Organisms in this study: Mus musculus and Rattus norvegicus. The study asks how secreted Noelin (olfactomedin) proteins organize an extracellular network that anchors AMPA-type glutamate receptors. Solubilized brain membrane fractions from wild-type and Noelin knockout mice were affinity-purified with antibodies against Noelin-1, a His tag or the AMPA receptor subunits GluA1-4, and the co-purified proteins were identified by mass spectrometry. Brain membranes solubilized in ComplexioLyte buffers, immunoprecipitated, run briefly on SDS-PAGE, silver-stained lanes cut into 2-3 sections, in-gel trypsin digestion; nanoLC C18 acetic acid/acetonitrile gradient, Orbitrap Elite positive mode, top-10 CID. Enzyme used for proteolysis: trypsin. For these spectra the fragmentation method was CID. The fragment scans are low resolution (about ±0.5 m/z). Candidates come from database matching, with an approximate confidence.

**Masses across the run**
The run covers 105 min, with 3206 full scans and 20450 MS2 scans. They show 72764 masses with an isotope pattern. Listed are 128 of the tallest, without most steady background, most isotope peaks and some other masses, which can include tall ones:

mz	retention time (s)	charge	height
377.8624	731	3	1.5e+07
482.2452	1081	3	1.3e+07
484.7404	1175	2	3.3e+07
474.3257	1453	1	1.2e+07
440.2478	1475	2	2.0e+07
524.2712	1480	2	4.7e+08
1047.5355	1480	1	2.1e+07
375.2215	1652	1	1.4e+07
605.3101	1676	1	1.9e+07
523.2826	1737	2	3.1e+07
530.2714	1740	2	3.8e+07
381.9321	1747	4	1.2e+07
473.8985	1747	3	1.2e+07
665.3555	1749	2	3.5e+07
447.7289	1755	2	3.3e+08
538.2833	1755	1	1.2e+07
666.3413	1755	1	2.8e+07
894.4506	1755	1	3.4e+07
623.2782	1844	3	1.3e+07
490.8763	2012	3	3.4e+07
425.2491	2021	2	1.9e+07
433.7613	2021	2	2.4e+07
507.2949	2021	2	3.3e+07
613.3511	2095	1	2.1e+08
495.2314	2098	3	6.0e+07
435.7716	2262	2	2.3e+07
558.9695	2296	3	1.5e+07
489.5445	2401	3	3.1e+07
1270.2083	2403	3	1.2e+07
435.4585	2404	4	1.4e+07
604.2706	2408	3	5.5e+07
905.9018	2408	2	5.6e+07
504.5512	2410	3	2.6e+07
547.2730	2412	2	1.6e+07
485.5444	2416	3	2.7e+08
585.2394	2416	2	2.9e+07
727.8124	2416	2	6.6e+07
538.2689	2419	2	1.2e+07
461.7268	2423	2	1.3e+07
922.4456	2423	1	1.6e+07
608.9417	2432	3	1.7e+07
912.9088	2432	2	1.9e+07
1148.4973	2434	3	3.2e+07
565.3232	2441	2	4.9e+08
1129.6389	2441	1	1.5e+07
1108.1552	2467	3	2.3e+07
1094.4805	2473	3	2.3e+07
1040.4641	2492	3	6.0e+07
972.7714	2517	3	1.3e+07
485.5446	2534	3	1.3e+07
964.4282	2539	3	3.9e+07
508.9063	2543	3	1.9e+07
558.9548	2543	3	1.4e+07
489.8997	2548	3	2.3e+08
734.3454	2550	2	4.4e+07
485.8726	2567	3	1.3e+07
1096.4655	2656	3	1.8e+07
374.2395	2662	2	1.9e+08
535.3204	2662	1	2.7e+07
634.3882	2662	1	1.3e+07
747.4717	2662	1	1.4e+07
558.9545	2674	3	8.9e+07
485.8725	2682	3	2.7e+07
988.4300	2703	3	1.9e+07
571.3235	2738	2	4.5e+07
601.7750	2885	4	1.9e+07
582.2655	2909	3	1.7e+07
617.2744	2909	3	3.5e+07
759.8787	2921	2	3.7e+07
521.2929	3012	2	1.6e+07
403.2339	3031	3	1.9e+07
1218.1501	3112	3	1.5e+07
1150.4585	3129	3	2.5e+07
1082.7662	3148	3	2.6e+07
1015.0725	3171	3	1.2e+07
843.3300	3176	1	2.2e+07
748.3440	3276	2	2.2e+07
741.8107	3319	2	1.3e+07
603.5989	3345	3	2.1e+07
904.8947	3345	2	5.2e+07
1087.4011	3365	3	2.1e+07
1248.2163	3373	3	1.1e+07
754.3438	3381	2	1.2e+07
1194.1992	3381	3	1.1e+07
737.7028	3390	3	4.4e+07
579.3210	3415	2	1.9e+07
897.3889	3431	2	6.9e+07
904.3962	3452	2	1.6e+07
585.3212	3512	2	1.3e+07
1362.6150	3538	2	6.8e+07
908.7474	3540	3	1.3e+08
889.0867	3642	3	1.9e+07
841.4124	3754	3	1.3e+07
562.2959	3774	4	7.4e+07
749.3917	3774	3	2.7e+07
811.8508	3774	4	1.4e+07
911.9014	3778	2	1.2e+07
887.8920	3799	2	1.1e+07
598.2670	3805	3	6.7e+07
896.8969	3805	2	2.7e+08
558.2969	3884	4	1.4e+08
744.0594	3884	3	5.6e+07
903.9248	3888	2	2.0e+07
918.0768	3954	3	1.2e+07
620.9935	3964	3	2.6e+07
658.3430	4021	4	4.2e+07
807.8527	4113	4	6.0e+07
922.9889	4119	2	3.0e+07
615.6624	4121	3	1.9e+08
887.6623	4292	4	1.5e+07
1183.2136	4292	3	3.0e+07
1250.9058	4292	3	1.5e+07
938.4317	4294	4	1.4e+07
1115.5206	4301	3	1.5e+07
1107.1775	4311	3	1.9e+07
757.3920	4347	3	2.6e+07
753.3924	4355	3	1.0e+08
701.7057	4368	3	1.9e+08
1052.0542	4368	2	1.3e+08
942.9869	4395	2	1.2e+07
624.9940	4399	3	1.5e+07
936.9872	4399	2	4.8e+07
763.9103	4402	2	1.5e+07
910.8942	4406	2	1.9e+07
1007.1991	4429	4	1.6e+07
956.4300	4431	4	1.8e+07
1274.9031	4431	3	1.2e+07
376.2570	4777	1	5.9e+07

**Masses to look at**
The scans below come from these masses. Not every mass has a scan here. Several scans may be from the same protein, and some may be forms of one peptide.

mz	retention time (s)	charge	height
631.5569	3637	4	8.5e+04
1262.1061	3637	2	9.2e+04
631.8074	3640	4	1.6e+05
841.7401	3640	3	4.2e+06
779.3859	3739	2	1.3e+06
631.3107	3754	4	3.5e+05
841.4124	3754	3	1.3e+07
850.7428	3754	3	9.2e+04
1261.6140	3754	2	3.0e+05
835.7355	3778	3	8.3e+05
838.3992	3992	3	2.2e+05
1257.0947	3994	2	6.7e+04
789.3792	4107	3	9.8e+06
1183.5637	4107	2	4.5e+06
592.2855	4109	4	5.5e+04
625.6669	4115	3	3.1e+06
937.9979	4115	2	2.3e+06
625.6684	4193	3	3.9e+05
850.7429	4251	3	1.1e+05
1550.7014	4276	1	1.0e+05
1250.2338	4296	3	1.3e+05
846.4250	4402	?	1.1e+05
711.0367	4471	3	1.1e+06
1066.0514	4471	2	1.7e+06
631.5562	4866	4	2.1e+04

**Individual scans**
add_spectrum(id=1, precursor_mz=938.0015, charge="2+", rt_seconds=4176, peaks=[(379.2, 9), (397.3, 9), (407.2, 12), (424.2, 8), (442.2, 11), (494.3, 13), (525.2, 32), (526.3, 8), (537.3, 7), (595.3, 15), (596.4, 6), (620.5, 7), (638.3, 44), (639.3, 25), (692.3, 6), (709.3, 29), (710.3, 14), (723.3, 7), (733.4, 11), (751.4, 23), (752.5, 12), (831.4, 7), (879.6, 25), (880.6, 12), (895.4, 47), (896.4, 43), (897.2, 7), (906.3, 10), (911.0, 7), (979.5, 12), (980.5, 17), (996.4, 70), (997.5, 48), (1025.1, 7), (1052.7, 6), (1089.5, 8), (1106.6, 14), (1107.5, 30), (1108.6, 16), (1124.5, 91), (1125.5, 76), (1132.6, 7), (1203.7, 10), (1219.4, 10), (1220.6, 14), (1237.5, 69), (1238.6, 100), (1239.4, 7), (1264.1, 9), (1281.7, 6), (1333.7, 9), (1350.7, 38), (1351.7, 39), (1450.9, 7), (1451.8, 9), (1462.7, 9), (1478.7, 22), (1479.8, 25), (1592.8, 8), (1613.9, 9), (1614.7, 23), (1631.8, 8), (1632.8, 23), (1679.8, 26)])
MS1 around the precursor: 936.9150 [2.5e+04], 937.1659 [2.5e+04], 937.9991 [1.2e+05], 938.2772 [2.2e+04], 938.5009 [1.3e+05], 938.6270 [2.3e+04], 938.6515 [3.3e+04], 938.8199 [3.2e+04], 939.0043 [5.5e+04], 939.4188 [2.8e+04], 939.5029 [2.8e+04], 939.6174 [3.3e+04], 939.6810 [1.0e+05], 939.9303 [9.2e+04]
Ions assigned: y3 +YPK 407.2, y4 +S 494.3, y5 +T 595.3, y6 +N 709.3, y7 +W 895.4, y8 +T 996.4, y9 +Q 1124.5, y10 +L 1237.5, y11 +I 1350.7, y12 +Q 1478.7, b4 397.3, b5 +Q 525.2, b6 +I 638.3, b7 +L 751.4, b8 +Q 879.6, b9 +T 980.5, b14 1631.8, y6-NH3 692.3, y9-H2O 1106.6, y9-NH3 1107.5, y11-NH3 1333.7, b4-H2O 379.2, b7-H2O 733.4, b13-H2O 1450.9, b14-H2O 1613.9, b14-NH3 1614.7, a7 723.3, b5 isotope 526.3, y5 isotope 596.4, y6 isotope 710.3, b7 isotope 752.5, b8 isotope 880.6, y8 isotope 997.5, y9-NH3 isotope 1108.6, y9 isotope 1125.5, y11 isotope 1351.7, y12 isotope 1479.8
Assignment: PVSLQILQTWNTSYPK (0.99)

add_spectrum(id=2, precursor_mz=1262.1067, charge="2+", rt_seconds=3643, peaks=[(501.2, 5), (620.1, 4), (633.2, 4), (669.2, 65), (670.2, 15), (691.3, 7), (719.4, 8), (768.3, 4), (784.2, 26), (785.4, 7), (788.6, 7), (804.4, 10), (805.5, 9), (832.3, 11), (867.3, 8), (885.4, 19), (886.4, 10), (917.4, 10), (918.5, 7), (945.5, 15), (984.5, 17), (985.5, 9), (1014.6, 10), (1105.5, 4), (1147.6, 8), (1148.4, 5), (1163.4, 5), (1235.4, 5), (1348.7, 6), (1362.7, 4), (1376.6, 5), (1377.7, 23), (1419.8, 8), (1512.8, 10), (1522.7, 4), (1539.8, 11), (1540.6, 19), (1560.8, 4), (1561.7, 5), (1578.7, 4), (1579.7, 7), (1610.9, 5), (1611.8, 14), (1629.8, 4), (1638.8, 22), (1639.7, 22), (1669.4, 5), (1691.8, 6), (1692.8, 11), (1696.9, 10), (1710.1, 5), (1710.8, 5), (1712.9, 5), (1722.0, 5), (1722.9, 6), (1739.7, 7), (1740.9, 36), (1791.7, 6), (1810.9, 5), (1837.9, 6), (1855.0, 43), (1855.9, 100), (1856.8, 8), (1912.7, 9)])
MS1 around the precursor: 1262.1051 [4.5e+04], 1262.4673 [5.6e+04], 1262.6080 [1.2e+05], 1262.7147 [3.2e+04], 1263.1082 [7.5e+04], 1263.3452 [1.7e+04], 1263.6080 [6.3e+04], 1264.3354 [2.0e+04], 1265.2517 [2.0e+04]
Ions assigned: y7 669.2, y8 +N[+0.9840] 784.2, y9 +T 885.4, y10 +V 984.5, y11 +Y 1147.6, y15 1578.7, y16 +I 1691.8, b5 501.2, b7 +AF 719.4, b8 +I 832.3, b9 +I 945.5, b10 +C[+57.0215] 1105.5, b13 +GTL 1376.6, b14 +Y 1539.8, b15 +V 1638.8, b16 +T 1739.7, b17 +N[+0.9840] 1855.0, y9-H2O 867.3, y15-H2O 1560.8, y15-NH3 1561.7, b14-NH3 1522.7, b16-H2O 1722.0, b16-NH3 1722.9, b17-NH3 1837.9, a7 691.3, a8 804.4, a9 917.4, a13 1348.7, a15 1610.9, y7 isotope 670.2, y8 isotope 785.4, y9 isotope 886.4, y10 isotope 985.5, y11 isotope 1148.4, b15 isotope 1639.7
Assignment: RSAGEAFIIC[+57.0215]GTLYVTN[+0.9840]GYSGGTK (0.90)

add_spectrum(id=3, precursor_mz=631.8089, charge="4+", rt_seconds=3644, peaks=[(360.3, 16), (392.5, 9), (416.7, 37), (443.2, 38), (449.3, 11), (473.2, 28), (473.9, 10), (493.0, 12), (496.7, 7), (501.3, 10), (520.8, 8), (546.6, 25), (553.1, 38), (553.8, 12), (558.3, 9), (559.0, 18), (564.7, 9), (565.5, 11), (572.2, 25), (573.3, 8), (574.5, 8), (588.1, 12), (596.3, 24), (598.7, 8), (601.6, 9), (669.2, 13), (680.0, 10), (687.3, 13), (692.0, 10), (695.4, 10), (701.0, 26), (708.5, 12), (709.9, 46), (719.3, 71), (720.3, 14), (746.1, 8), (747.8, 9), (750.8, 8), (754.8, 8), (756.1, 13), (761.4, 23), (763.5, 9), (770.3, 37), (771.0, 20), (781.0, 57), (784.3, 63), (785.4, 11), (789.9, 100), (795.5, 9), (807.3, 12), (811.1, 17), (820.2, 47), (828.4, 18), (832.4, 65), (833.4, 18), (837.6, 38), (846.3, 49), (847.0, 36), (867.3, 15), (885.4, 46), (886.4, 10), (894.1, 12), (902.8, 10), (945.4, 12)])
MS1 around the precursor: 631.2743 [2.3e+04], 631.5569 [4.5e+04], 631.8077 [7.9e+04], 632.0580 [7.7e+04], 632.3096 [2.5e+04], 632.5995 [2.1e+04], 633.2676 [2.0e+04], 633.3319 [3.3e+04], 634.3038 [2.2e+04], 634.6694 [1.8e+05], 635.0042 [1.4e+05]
Ions assigned: y5 449.3, y7 +GY 669.2, y8 +N[+0.9840] 784.3, y9 +T 885.4, y9++ 443.2, y14++ 709.9, y15++ +C[+57.0215] 789.9, y16++ +I 846.3, y17++ +I 902.8, b6 572.2, b7 +F 719.3, b7++ 360.3, b8 +I 832.4, b8++ 416.7, b9 +I 945.4, b14++ 770.3, b15++ +V 820.2, y9-H2O 867.3, b9++ or a5 473.2, b6 isotope 573.3, b7 isotope 720.3, y8 isotope 785.4, b8 isotope 833.4, y9 isotope 886.4
Assignment: RSAGEAFIIC[+57.0215]GTLYVTN[+0.9840]GYSGGTK at M+1 (0.90)

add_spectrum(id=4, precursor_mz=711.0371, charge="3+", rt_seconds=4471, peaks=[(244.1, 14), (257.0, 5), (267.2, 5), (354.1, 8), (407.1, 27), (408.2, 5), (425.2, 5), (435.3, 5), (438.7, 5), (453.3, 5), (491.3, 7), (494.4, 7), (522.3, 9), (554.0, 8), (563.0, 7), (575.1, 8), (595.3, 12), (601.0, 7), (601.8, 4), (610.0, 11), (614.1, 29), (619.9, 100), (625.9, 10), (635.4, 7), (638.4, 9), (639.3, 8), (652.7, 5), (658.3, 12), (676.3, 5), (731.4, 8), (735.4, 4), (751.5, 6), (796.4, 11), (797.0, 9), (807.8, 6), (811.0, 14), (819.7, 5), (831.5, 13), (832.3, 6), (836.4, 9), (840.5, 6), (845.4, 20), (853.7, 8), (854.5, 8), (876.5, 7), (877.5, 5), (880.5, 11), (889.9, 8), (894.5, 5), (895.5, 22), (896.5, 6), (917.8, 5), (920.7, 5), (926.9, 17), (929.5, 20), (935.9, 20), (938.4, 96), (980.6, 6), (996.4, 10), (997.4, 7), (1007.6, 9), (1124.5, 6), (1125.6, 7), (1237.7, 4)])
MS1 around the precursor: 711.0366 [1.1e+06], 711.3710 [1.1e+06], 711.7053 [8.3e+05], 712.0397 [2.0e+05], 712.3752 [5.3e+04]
Compared with scan 1, this peptide measures about 256.10 Da heavier. The peaks in common include scan 1's y3, y4, y5, y7, y8, y9 and y10. Shifted by that mass: scan 1's b6 to 894.5 (b8 here), b7 to 1007.6 (b9 here).
Ions assigned: y2 +PK 244.1, y3 +Y 407.1, y4 +S 494.4, y5 +T 595.3, y7 +WN 895.5, y8 +T 996.4, y9 +Q 1124.5, y9++ 563.0, y10 +L 1237.7, y13++ +LQI 796.4, y16++ +PVS 938.4, b2 +[+27.9949]-LD 257.0, b3 +P 354.1, b4 +V 453.3, b8 894.5, b9 +L 1007.6, y9-H2O++ 554.0, y15-H2O++ 880.5, b4-H2O 435.3, b5-H2O 522.3, b6-H2O 635.4, b8-H2O 876.5, b11-H2O++ 610.0, a4 425.2, y3 isotope 408.2, y7 isotope 896.5, y8 isotope 997.4
Assignment: [+27.9949]-LDPVSLQILQTWNTSYPK (0.85)

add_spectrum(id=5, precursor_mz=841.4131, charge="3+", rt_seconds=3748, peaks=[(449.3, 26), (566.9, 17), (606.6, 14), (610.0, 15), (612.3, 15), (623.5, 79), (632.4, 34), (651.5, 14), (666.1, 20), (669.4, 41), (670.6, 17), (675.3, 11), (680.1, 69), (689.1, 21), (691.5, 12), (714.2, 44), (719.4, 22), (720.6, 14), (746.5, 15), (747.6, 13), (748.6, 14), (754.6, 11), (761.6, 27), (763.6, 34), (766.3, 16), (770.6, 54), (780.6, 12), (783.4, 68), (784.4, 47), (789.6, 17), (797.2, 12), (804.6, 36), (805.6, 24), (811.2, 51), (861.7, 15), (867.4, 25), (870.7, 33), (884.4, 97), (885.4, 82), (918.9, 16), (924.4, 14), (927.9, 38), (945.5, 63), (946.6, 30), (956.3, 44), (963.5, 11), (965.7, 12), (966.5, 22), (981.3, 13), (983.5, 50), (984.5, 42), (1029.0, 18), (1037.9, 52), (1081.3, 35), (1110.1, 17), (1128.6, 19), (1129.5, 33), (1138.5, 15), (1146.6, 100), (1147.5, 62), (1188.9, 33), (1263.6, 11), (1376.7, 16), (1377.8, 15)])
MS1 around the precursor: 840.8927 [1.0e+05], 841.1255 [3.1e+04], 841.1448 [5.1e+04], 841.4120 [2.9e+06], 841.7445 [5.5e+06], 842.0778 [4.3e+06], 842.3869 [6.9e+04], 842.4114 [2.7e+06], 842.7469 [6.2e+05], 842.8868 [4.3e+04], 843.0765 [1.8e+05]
Compared with scan 2, the neutral mass is about 0.98 Da lighter. Shared peaks include scan 2's b7, b9, b13 and y7.
Ions assigned: y5 449.3, y6 +Y 612.3, y7 +G 669.4, y8 +N 783.4, y9 +T 884.4, y10 +V 983.5, y11 +Y 1146.6, y15++ 789.6, b7 719.4, b9 +II 945.5, b12 +C[+57.0215]GT 1263.6, b12++ 632.4, b13 +L 1376.7, b13++ 689.1, b14++ +Y 770.6, b16++ +VT 870.7, b17++ +N 927.9, b18++ +G 956.3, b19++ +Y 1037.9, b20++ +S 1081.3, b22++ +GG 1138.5, b23++ +T 1188.9, y8-NH3 766.3, y9-NH3 867.4, y10-NH3 966.5, y11-H2O 1128.6, b14-H2O++ 761.6, b9 isotope 946.6, y11 isotope 1147.5, b13 isotope 1377.8
Assignment: RSAGEAFIIC[+57.0215]GTLYVTNGYSGGTK (0.99)

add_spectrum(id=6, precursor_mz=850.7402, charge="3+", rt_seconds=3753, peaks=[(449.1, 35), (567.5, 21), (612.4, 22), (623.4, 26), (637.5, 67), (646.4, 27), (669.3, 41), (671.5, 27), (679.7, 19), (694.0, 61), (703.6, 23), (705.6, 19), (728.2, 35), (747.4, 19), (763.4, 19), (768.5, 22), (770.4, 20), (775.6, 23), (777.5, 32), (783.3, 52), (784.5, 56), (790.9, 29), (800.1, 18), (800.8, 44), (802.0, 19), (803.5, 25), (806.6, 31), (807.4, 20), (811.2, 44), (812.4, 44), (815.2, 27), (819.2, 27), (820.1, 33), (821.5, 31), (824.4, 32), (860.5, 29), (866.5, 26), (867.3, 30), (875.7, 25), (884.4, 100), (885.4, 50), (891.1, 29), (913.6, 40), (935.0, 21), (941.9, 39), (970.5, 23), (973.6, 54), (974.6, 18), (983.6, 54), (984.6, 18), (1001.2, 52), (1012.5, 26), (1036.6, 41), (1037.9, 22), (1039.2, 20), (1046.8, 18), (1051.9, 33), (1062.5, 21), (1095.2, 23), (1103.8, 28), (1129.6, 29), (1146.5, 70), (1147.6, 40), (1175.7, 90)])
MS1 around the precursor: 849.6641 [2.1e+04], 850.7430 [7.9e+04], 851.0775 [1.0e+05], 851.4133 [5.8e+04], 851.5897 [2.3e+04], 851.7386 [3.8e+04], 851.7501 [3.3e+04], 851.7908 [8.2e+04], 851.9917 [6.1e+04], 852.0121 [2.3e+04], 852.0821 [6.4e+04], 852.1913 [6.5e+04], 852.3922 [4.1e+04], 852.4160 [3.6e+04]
Ions assigned: y5 449.1, y6 +Y 612.4, y7 +G 669.3, y8 +N 783.3, y9 +T 884.4, y10 +V 983.6, y11 +Y 1146.5, b7 747.4, b8 +I 860.5, b9 +I 973.6, b10++ +C[+57.0215] 567.5, b12++ +GT 646.4, b14++ +LY 784.5, b17++ +VTN 941.9, b19++ +GY 1051.9, b20++ +S 1095.2, b14-H2O++ 775.6, y9 isotope 885.4, b9 isotope 974.6, y10 isotope 984.6, y11 isotope 1147.6
Assignment: [+27.9949]-RSAGEAFIIC[+57.0215]GTLYVTNGYSGGTK (0.45)

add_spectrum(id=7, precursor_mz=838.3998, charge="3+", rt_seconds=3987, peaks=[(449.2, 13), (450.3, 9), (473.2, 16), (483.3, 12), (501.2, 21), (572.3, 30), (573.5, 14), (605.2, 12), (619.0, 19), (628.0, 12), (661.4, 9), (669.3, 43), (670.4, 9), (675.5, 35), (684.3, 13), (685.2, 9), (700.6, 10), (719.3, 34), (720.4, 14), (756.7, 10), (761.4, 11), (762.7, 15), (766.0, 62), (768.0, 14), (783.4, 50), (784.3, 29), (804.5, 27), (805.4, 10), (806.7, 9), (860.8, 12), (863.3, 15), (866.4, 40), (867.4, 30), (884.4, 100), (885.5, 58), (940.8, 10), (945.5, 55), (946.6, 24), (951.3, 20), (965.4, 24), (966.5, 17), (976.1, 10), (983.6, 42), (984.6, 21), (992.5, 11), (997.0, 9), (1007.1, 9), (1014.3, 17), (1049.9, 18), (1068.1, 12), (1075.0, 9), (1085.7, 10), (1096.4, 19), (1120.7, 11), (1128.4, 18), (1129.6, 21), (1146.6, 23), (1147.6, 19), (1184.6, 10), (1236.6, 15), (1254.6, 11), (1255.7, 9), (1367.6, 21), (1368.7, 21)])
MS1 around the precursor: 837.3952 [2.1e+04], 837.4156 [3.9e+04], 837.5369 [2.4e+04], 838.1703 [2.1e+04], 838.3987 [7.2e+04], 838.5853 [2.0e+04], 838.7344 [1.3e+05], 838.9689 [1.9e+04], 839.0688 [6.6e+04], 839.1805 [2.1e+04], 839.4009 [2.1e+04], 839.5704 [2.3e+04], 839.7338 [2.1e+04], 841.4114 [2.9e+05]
Relative to scan 5, this peptide measures about 9.04 Da lighter. Shared peaks include that scan's b7, b9, y5, y7, y8, y9, y10 and y11. Moved by the same mass, divided by the ion's charge: that scan's b12 to 1254.6, b12++ to 628.0, b13 to 1367.6, b13++ to 684.3, b14++ to 766.0.
Ions assigned: y5 449.2, y7 +GY 669.3, y8 +N 783.4, y9 +T 884.4, y10 +V 983.6, y11 +Y 1146.6, y19++ 1007.1, b5 501.2, b6 +A 572.3, b7 +F 719.3, b9 +II 945.5, b12 +C[+47.9847]GT 1254.6, b12++ 628.0, b13 +L 1367.6, b13++ 684.3, b14++ +Y 766.0, y10-H2O 965.4, b5-H2O 483.3, b12-H2O 1236.6, b13-H2O++ 675.5, b9++ or a5 473.2, b16++ or y9-H2O 866.4, y7 isotope 670.4, b7 isotope 720.4, y8 isotope 784.3, y9 isotope 885.5, b9 isotope 946.6, y10 isotope 984.6, y11 isotope 1147.6, b12 isotope 1255.7, b13 isotope 1368.7
Assignment: RSAGEAFIIC[+47.9847]GTLYVTNGYSGGTK (0.90)

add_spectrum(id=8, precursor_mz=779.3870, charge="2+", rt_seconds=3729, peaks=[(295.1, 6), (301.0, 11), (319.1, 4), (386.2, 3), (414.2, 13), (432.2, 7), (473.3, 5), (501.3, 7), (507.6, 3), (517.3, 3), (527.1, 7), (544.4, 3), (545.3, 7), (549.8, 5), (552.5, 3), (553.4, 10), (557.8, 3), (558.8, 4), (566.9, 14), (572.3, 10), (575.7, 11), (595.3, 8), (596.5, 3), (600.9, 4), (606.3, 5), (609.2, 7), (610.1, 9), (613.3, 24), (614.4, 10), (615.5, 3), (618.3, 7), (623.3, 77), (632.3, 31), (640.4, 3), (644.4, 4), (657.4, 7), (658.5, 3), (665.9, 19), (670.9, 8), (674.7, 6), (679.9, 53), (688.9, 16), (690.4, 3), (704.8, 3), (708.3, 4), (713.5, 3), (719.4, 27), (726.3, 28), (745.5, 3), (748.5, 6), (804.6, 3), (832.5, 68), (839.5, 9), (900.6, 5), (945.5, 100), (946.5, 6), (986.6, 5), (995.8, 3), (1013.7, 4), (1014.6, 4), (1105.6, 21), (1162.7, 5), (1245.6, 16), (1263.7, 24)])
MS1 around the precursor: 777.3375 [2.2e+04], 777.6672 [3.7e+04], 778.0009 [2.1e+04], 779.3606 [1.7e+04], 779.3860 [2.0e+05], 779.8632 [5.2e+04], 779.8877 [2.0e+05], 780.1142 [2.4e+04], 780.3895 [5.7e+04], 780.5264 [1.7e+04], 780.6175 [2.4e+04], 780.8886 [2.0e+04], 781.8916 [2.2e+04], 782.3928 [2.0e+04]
Compared with scan 5, the neutral mass is about 964.46 Da lighter. The peaks in common include that scan's b7, b9, b12, b12++ and b13++.
Ions assigned: y2 +LY 295.1, y5 +C[+57.0215]GT 613.3, y6 +I 726.3, y7 +I 839.5, y8 +F 986.6, b5 501.3, b6 +A 572.3, b7 +F 719.4, b8 +I 832.5, b9 +I 945.5, b10 +C[+57.0215] 1105.6, b10++ 553.4, b11 +G 1162.7, b12 +T 1263.7, b12++ 632.3, b13++ +L 688.9, y5-H2O 595.3, y6-H2O 708.3, b12-H2O 1245.6, b12-H2O++ 623.3, b13-H2O++ 679.9, a5 473.3, a6 544.4, y5 isotope 614.4, b9 isotope 946.5
Assignment: RSAGEAFIIC[+57.0215]GTLY (0.99)

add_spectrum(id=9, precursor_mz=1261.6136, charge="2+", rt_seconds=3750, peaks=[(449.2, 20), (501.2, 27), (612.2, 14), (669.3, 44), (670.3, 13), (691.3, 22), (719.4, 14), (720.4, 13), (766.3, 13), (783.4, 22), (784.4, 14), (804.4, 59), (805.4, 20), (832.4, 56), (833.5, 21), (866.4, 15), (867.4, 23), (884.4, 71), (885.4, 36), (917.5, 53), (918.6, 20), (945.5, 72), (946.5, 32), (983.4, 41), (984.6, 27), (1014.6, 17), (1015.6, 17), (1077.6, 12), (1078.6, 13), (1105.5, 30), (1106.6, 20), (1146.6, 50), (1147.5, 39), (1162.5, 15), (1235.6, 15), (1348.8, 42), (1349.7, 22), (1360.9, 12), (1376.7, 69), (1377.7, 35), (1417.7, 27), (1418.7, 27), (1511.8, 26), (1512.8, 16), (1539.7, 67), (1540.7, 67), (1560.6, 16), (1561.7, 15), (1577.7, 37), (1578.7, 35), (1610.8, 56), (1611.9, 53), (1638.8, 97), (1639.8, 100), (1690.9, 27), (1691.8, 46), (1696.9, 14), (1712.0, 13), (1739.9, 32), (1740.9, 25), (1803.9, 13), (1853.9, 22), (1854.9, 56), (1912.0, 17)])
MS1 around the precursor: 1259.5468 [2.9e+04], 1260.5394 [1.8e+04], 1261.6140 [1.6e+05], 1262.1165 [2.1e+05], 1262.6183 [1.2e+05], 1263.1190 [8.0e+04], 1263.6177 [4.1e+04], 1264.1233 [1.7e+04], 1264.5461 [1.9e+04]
Same neutral mass as scan 5, at another charge and at about the same time. Shared peaks include that scan's b13, y5, y6, y7, y8, y9, y10 and y11.
Ions assigned: y5 449.2, y6 +Y 612.2, y7 +G 669.3, y8 +N 783.4, y9 +T 884.4, y10 +V 983.4, y11 +Y 1146.6, y13 +TL 1360.9, y14 +G 1417.7, y15 +C[+57.0215] 1577.7, y16 +I 1690.9, y17 +I 1803.9, b5 501.2, b7 +AF 719.4, b8 +I 832.4, b9 +I 945.5, b10 +C[+57.0215] 1105.5, b11 +G 1162.5, b13 +TL 1376.7, b14 +Y 1539.7, b15 +V 1638.8, b16 +T 1739.9, b17 +N 1853.9, y8-NH3 766.3, y9-H2O 866.4, y9-NH3 867.4, y15-NH3 1560.6, a7 691.3, a8 804.4, a9 917.5, a10 1077.6, a12 1235.6, y7 isotope 670.3, y8 isotope 784.4, b8 isotope 833.5, y9 isotope 885.4, b9 isotope 946.5, y10 isotope 984.6, b10 isotope 1106.6, y11 isotope 1147.5, b13 isotope 1377.7, y14 isotope 1418.7, b14 isotope 1540.7, y15-NH3 isotope 1561.7, y15 isotope 1578.7, b15 isotope 1639.8, b16 isotope 1740.9
Assignment: RSAGEAFIIC[+57.0215]GTLYVTNGYSGGTK (0.99)

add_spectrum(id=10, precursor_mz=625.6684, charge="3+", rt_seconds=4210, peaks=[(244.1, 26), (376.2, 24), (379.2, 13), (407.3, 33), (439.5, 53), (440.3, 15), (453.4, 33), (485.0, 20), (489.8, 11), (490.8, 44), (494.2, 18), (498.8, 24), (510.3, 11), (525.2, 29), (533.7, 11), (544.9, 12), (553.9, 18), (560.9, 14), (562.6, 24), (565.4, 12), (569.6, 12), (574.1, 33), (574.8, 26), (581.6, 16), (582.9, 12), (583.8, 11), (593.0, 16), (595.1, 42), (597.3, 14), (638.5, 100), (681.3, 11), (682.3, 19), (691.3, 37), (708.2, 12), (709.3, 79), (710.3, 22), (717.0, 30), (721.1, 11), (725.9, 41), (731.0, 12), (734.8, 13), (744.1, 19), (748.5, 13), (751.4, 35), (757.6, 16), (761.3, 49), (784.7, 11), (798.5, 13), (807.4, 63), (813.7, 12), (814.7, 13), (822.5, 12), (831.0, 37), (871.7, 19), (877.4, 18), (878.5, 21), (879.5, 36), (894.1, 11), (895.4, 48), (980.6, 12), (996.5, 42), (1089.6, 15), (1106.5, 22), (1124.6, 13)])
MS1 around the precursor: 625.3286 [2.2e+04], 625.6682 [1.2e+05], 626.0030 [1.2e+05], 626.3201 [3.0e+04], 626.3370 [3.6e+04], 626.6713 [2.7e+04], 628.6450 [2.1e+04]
Same neutral mass as scan 1, in a different charge state. The peaks in common include scan 1's b9, y3, y4, y5, y6, y7, y8 and y9.
Ions assigned: y2 +PK 244.1, y3 +Y 407.3, y4 +S 494.2, y5 +T 595.1, y6 +N 709.3, y7 +W 895.4, y8 +T 996.5, y8++ 498.8, y9 +Q 1124.6, y9++ 562.6, b5 525.2, b6 +I 638.5, b7 +L 751.4, b8 +Q 879.5, b9 +T 980.6, b9++ 490.8, b12++ +WNT 691.3, y7-H2O 877.4, y12-H2O++ 731.0, b4-H2O 379.2, b10-H2O++ 574.8, b12-H2O++ 682.3, b13-H2O++ 725.9, b14-H2O++ 807.4, y6 isotope 710.3
Assignment: PVSLQILQTWNTSYPK (0.99)

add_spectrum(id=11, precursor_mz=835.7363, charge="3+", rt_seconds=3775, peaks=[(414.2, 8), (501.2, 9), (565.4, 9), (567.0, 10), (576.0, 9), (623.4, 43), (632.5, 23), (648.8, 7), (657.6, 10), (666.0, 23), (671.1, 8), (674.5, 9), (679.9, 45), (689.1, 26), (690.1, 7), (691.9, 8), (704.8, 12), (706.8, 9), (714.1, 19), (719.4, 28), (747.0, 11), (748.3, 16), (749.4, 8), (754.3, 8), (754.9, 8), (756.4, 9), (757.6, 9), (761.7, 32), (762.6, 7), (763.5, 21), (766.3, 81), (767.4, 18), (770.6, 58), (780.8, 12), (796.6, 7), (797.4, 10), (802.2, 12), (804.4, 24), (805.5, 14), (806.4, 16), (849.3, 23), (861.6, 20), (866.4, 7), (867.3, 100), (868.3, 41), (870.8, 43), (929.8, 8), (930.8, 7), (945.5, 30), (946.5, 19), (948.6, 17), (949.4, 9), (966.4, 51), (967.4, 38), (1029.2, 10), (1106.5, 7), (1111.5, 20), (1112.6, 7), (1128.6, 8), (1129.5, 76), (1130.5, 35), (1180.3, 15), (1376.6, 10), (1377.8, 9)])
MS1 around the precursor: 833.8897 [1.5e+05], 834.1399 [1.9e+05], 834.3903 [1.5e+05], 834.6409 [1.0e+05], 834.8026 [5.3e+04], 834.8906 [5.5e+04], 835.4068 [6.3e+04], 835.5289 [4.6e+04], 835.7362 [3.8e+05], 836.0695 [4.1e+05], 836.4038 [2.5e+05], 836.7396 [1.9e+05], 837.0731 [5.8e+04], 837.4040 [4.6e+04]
Ions assigned: y8 766.3, y9 +T 867.3, y10 +V 966.4, y11 +Y 1129.5, y11++ 565.4, y15++ 780.8, b5 501.2, b7 +AF 719.4, b9 +II 945.5, b12++ +C[+57.0215]GT 632.5, b13 +L 1376.6, b13++ 689.1, b14++ +Y 770.6, b16++ +VT 870.8, b19++ +N[-17.0265]GY 1029.2, b23++ 1180.3, y8-H2O 748.3, y9-H2O 849.3, y11-H2O 1111.5, y14-H2O++ 691.9, b12-H2O++ 623.4, b13-H2O++ 679.9, b16-H2O++ 861.6, a8 804.4, y8-H2O isotope 749.4, y8 isotope 767.4, y9 isotope 868.3, b9 isotope 946.5, y10 isotope 967.4, y11-H2O isotope 1112.6, y11 isotope 1130.5, b13 isotope 1377.8
Assignment: RSAGEAFIIC[+57.0215]GTLYVTN[-17.0265]GYSGGTK (0.35)

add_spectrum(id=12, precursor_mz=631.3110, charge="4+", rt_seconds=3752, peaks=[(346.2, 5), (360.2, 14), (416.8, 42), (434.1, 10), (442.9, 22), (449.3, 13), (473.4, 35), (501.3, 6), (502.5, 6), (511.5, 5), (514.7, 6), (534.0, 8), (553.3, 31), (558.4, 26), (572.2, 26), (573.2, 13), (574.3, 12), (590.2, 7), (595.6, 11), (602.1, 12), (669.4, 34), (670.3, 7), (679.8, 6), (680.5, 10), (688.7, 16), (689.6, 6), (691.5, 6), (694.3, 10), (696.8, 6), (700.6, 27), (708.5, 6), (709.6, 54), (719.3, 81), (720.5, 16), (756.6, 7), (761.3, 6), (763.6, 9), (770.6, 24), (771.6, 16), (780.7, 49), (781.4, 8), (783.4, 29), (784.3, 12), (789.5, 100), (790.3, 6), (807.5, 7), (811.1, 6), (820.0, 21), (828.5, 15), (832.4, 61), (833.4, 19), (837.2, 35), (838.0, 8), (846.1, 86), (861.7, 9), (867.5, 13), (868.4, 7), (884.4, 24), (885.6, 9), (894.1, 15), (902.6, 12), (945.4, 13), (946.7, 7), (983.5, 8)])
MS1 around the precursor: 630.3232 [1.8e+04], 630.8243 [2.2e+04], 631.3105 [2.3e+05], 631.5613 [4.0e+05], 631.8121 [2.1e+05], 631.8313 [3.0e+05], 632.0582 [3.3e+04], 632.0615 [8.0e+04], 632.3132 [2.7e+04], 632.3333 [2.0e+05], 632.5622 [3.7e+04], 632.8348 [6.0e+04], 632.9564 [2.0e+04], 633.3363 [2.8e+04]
Same neutral mass as scan 9, at another charge and at about the same time. The peaks in common include that scan's b7, b8, b9, y5, y7, y8, y9 and y10.
Ions assigned: y5 449.3, y7 +GY 669.4, y8 +N 783.4, y9 +T 884.4, y9++ 442.9, y10 +V 983.5, y14++ 709.6, y15++ +C[+57.0215] 789.5, y16++ +I 846.1, y17++ +I 902.6, b5 501.3, b6 +A 572.2, b7 +F 719.3, b7++ 360.2, b8 +I 832.4, b8++ 416.8, b9 +I 945.4, b9++ 473.4, b10++ +C[+57.0215] 553.3, b13++ +GTL 688.7, b14++ +Y 770.6, b15++ +V 820.0, b6 isotope 573.2, y7 isotope 670.3, b7 isotope 720.5, y8 isotope 784.3, b8 isotope 833.4, y9 isotope 885.6
Assignment: RSAGEAFIIC[+57.0215]GTLYVTNGYSGGTK (0.99)

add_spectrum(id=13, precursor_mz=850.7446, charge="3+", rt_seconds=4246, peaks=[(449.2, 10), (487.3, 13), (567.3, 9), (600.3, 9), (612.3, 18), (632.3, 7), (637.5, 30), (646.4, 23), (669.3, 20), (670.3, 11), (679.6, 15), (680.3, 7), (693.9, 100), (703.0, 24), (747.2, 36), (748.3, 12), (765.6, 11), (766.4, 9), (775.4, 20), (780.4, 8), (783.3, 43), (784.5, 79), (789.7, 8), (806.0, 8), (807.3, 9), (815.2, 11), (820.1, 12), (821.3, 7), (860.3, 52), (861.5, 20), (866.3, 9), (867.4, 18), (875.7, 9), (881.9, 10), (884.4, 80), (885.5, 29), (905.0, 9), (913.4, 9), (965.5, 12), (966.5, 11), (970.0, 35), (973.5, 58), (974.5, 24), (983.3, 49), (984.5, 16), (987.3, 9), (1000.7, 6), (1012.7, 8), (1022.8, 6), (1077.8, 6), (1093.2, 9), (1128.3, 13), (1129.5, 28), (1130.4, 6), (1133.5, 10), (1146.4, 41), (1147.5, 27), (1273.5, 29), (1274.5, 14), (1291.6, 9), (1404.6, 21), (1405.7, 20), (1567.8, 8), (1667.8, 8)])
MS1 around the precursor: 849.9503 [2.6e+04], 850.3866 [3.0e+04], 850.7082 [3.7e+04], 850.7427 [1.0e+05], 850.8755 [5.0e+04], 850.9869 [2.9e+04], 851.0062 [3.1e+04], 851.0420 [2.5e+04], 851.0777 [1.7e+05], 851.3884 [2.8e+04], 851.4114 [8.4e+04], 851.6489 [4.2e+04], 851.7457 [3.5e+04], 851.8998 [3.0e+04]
Ions assigned: y5 449.2, y6 +Y 612.3, y7 +G 669.3, y8 +N 783.3, y10 +VT 983.3, y11 +Y 1146.4, y15++ 789.7, b6 600.3, b7 +F 747.2, b8 +I 860.3, b9 +I 973.5, b9++ 487.3, b10 +C[+57.0215] 1133.5, b10++ 567.3, b12 +GT 1291.6, b12++ 646.4, b13 +L 1404.6, b13++ 703.0, b14 +Y 1567.8, b14++ 784.5, b18++ 970.0, y8-NH3 766.4, y9-H2O 866.3, y9-NH3 867.4, y10-H2O 965.5, y11-NH3 1129.5, y15-H2O++ 780.4, b12-H2O 1273.5, b12-H2O++ 637.5, b13-H2O++ 693.9, b14-H2O++ 775.4, y9 or b16++ 884.4, y7 isotope 670.3, b7 isotope 748.3, b8 isotope 861.5, b9 isotope 974.5, y10 isotope 984.5, y11-NH3 isotope 1130.4, y11 isotope 1147.5, b12-H2O isotope 1274.5, b13 isotope 1405.7
Assignment: [+27.9949]-RSAGEAFIIC[+57.0215]GTLYVTNGYSGGTK (0.50)

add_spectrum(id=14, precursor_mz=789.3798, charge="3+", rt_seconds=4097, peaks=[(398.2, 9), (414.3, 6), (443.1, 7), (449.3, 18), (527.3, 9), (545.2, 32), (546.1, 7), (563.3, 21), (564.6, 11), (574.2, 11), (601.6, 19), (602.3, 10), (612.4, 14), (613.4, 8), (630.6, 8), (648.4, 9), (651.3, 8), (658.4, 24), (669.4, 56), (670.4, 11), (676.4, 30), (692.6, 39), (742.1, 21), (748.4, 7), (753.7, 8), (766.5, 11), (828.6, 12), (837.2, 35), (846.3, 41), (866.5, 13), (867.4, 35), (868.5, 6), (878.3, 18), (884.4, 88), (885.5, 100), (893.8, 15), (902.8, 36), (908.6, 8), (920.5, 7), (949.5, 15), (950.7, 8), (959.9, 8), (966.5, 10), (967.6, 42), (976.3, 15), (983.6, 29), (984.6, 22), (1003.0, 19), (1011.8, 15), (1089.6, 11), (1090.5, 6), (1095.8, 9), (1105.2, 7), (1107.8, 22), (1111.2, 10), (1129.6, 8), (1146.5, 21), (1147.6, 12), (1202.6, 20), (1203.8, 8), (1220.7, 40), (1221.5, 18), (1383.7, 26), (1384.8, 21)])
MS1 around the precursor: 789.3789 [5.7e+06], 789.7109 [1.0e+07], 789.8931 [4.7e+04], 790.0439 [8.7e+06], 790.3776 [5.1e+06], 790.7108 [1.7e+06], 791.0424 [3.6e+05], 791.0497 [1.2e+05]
Relative to scan 9, the neutral mass is about 156.10 Da lighter. The peaks in common include scan 9's y5, y6, y7, y9, y10 and y11. Moved by the same mass: that scan's b7 to 563.3 (b6 here), b8 to 676.4 (b7 here), b10 to 949.5 (b9 here), b13 to 1220.7 (b12 here), b14 to 1383.7 (b13 here).
Ions assigned: y5 449.3, y6 +Y 612.4, y7 +G 669.4, y9 +TN 884.4, y10 +V 983.6, y11 +Y 1146.5, y11++ 574.2, y12++ +L 630.6, y16++ 846.3, y17++ +I 902.8, y18++ +F 976.3, y19++ +A 1011.8, b6 563.3, b7 +I 676.4, b9 +IC[+57.0215] 949.5, b12 +GTL 1220.7, b13 +Y 1383.7, b13++ 692.6, b14++ +V 742.1, b17++ +TNG 878.3, y7-H2O 651.3, y9-H2O 866.5, y9-NH3 867.4, y10-NH3 966.5, b5-H2O 398.2, b7-H2O 658.4, b12-H2O 1202.6, b6-H2O or b11-H2O++ 545.2, y7 isotope 670.4, y9-NH3 isotope 868.5, b9 isotope 950.7, y10 isotope 984.6, y11 isotope 1147.6, b12-H2O isotope 1203.8, b12 isotope 1221.5, b13 isotope 1384.8
Assignment: SAGEAFIIC[+57.0215]GTLYVTNGYSGGTK (0.99)

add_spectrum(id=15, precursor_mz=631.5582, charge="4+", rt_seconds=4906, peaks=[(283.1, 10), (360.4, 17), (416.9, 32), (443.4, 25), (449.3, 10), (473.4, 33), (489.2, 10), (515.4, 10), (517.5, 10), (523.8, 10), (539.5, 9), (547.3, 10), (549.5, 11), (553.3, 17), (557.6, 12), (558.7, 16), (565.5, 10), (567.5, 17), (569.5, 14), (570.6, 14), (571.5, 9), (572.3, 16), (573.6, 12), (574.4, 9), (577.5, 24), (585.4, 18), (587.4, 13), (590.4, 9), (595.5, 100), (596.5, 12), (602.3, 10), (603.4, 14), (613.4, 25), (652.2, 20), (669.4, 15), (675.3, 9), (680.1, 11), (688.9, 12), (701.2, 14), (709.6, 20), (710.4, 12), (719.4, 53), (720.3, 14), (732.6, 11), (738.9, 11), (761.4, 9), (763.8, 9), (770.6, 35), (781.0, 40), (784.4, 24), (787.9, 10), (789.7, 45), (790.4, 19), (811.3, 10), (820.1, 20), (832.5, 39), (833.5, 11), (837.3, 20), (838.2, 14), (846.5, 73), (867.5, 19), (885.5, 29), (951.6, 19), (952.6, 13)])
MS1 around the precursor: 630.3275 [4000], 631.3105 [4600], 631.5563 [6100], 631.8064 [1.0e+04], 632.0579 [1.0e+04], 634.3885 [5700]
Same neutral mass as scan 2, in a different charge state, but 21 min later. The peaks in common include scan 2's b7, b8, y7, y8 and y9.
Ions assigned: y5 449.3, y7 +GY 669.4, y8 +N[+0.9840] 784.4, y9 +T 885.5, y15++ 789.7, y16++ +I 846.5, b6 572.3, b7 +F 719.4, b7++ 360.4, b8 +I 832.5, b8++ 416.9, b9++ +I 473.4, b10++ +C[+57.0215] 553.3, b13++ +GTL 688.9, b14++ +Y 770.6, b15++ +V 820.1, b7 isotope 720.3, b8 isotope 833.5
Assignment: RSAGEAFIIC[+57.0215]GTLYVTN[+0.9840]GYSGGTK (0.85)

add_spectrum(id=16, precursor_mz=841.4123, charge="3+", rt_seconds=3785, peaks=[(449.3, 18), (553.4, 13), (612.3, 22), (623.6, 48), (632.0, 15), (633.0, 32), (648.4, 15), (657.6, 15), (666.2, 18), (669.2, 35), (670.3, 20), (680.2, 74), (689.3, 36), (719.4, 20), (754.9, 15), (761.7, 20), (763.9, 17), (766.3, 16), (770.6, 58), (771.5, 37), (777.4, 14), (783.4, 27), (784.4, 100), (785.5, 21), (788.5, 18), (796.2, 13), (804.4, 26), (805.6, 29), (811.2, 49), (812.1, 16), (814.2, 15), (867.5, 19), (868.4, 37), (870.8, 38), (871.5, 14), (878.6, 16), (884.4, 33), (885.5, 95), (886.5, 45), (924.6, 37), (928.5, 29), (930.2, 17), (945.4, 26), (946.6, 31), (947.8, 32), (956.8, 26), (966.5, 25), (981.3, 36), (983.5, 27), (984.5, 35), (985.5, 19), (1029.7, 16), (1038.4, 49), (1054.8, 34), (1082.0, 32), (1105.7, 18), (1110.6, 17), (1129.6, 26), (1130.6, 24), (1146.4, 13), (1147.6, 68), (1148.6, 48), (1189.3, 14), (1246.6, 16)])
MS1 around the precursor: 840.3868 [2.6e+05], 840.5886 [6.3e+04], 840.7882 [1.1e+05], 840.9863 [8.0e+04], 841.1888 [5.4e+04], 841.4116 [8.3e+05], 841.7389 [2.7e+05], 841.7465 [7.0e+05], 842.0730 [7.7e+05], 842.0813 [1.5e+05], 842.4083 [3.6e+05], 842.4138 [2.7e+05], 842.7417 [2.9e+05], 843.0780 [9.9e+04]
The same neutral mass as scan 12, at another charge. Recurring here: that scan's b9, b10++, b14++, y5, y7, y8, y9 and y10.
Ions assigned: y5 449.3, y6 +Y 612.3, y7 +G 669.2, y8 +N 783.4, y9 +T 884.4, y10 +V 983.5, y11 +Y 1146.4, b7 719.4, b9 +II 945.4, b10 +C[+57.0215] 1105.7, b10++ 553.4, b13++ +GTL 689.3, b14++ +Y 770.6, b16++ +VT 870.8, y8-NH3 766.3, y10-NH3 966.5, b9-NH3 928.5, y7 isotope 670.3
Assignment: RSAGEAFIIC[+57.0215]GTLYVTNGYSGGTK (0.90)

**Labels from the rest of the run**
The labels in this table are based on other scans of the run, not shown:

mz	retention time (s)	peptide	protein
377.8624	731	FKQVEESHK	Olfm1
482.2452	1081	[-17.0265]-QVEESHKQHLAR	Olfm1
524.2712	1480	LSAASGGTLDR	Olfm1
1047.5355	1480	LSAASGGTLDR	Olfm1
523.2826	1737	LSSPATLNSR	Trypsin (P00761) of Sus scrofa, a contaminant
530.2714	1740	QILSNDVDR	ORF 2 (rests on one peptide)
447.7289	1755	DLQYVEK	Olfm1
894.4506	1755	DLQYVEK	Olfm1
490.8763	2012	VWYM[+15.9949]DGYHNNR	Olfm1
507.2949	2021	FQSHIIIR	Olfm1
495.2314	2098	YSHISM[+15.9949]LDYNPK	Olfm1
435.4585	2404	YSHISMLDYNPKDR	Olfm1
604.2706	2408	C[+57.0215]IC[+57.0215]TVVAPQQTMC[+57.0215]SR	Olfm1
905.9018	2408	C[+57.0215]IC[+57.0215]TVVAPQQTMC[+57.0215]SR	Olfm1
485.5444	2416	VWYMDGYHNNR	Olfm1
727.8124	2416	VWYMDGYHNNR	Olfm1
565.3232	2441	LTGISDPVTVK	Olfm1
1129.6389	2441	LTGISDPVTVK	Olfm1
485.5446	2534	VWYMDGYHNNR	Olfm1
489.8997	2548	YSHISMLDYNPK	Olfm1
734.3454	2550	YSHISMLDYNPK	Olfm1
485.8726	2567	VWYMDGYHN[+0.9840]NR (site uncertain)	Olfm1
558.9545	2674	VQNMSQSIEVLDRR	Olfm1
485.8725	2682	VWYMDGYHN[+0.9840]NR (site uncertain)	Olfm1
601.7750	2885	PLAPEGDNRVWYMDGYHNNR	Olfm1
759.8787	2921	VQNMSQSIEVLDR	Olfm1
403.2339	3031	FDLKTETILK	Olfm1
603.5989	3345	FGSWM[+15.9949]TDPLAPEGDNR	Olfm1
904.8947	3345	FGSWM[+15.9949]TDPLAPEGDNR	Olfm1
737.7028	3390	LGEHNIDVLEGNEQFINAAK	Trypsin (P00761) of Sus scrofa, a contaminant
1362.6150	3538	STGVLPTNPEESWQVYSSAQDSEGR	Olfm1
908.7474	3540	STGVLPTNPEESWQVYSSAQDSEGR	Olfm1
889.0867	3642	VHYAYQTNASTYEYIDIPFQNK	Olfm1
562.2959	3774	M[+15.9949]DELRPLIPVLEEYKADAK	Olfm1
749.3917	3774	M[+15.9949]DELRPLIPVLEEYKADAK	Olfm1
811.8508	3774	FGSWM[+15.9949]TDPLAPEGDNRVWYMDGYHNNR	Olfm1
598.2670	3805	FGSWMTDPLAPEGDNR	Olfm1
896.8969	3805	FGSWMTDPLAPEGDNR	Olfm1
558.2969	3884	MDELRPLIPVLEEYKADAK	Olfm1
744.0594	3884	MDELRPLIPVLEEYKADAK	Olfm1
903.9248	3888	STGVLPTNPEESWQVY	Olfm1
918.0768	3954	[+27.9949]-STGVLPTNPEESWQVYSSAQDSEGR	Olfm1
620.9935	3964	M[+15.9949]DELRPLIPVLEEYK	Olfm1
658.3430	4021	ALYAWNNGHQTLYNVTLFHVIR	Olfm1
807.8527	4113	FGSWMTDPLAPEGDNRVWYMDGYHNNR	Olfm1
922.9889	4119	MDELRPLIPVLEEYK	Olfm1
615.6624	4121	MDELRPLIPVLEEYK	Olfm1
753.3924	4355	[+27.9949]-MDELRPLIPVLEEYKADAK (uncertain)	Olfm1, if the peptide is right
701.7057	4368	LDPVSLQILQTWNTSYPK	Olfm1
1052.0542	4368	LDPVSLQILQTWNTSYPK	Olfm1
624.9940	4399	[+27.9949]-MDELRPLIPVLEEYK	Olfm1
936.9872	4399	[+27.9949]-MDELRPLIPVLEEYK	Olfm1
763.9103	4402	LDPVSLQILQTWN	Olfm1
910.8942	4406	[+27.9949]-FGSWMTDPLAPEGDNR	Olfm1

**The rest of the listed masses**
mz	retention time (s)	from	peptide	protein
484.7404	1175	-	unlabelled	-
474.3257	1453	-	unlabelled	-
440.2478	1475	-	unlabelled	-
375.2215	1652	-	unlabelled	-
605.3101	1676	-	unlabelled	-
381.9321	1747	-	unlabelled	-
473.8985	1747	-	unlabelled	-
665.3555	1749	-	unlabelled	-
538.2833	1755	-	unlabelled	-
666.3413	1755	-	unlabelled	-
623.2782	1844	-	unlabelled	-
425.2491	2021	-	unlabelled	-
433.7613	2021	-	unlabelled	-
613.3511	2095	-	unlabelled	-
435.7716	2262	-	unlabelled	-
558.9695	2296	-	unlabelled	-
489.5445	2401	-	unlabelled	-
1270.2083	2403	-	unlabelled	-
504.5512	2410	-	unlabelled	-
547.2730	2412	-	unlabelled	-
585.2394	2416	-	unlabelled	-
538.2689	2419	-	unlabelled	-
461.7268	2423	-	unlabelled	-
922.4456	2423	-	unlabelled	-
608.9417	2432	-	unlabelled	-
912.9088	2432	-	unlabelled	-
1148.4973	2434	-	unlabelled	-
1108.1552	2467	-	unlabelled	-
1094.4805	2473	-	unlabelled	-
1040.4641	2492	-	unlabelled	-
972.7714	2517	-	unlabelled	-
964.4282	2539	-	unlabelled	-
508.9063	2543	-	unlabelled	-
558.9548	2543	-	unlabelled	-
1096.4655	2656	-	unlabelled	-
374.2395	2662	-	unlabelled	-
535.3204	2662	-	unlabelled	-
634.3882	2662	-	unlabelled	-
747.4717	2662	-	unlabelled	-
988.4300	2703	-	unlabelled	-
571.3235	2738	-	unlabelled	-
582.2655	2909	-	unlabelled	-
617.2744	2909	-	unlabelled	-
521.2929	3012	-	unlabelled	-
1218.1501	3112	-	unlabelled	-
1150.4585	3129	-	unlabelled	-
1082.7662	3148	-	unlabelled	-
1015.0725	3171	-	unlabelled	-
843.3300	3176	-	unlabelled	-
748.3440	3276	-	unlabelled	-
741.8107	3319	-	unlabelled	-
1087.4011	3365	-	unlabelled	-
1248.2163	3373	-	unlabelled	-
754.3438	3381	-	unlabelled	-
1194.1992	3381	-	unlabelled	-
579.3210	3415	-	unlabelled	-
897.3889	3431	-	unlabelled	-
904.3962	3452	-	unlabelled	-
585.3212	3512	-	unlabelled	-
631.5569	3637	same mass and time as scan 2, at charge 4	RSAGEAFIIC[+57.0215]GTLYVTN[+0.9840]GYSGGTK	Olfm1
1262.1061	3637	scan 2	RSAGEAFIIC[+57.0215]GTLYVTN[+0.9840]GYSGGTK	Olfm1
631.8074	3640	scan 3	RSAGEAFIIC[+57.0215]GTLYVTN[+0.9840]GYSGGTK at M+1	Olfm1
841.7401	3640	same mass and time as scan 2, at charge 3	RSAGEAFIIC[+57.0215]GTLYVTN[+0.9840]GYSGGTK	Olfm1
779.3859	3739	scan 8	RSAGEAFIIC[+57.0215]GTLY	Olfm1
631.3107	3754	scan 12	RSAGEAFIIC[+57.0215]GTLYVTNGYSGGTK	Olfm1
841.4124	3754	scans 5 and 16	RSAGEAFIIC[+57.0215]GTLYVTNGYSGGTK	Olfm1
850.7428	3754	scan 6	[+27.9949]-RSAGEAFIIC[+57.0215]GTLYVTNGYSGGTK (only a guess)	Olfm1, if the peptide is right
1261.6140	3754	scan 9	RSAGEAFIIC[+57.0215]GTLYVTNGYSGGTK	Olfm1
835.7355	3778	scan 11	RSAGEAFIIC[+57.0215]GTLYVTN[-17.0265]GYSGGTK (only a guess)	Olfm1, if the peptide is right
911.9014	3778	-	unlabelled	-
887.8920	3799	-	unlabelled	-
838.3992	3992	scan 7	RSAGEAFIIC[+47.9847]GTLYVTNGYSGGTK	Olfm1
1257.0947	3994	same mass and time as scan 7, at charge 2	RSAGEAFIIC[+47.9847]GTLYVTNGYSGGTK	Olfm1
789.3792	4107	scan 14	SAGEAFIIC[+57.0215]GTLYVTNGYSGGTK	Olfm1
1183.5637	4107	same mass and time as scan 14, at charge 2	SAGEAFIIC[+57.0215]GTLYVTNGYSGGTK	Olfm1
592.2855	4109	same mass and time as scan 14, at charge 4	SAGEAFIIC[+57.0215]GTLYVTNGYSGGTK	Olfm1
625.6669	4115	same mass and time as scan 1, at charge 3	PVSLQILQTWNTSYPK	Olfm1
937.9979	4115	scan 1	PVSLQILQTWNTSYPK	Olfm1
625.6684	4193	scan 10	PVSLQILQTWNTSYPK	Olfm1
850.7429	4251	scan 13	[+27.9949]-RSAGEAFIIC[+57.0215]GTLYVTNGYSGGTK (only a guess)	Olfm1, if the peptide is right
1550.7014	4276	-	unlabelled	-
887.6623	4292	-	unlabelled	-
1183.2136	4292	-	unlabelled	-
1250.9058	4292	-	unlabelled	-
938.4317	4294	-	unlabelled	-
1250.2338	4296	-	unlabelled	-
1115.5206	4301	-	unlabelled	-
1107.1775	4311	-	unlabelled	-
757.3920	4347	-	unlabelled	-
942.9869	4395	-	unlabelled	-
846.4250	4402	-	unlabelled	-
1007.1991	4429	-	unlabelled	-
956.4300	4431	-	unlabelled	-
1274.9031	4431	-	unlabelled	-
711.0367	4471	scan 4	[+27.9949]-LDPVSLQILQTWNTSYPK	Olfm1
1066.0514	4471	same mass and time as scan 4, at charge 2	[+27.9949]-LDPVSLQILQTWNTSYPK	Olfm1
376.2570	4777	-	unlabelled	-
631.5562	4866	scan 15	RSAGEAFIIC[+57.0215]GTLYVTN[+0.9840]GYSGGTK	Olfm1

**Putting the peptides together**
- Scans 1, 2, 3, 4, 5, 7, 8, 9, 10, 12, 14, 15 and 16: 5 peptides of Noelin (Olfm1, O88998). These scans cover residues 382-423 of its 485 residues. Scans 6, 11 and 13 may belong here too.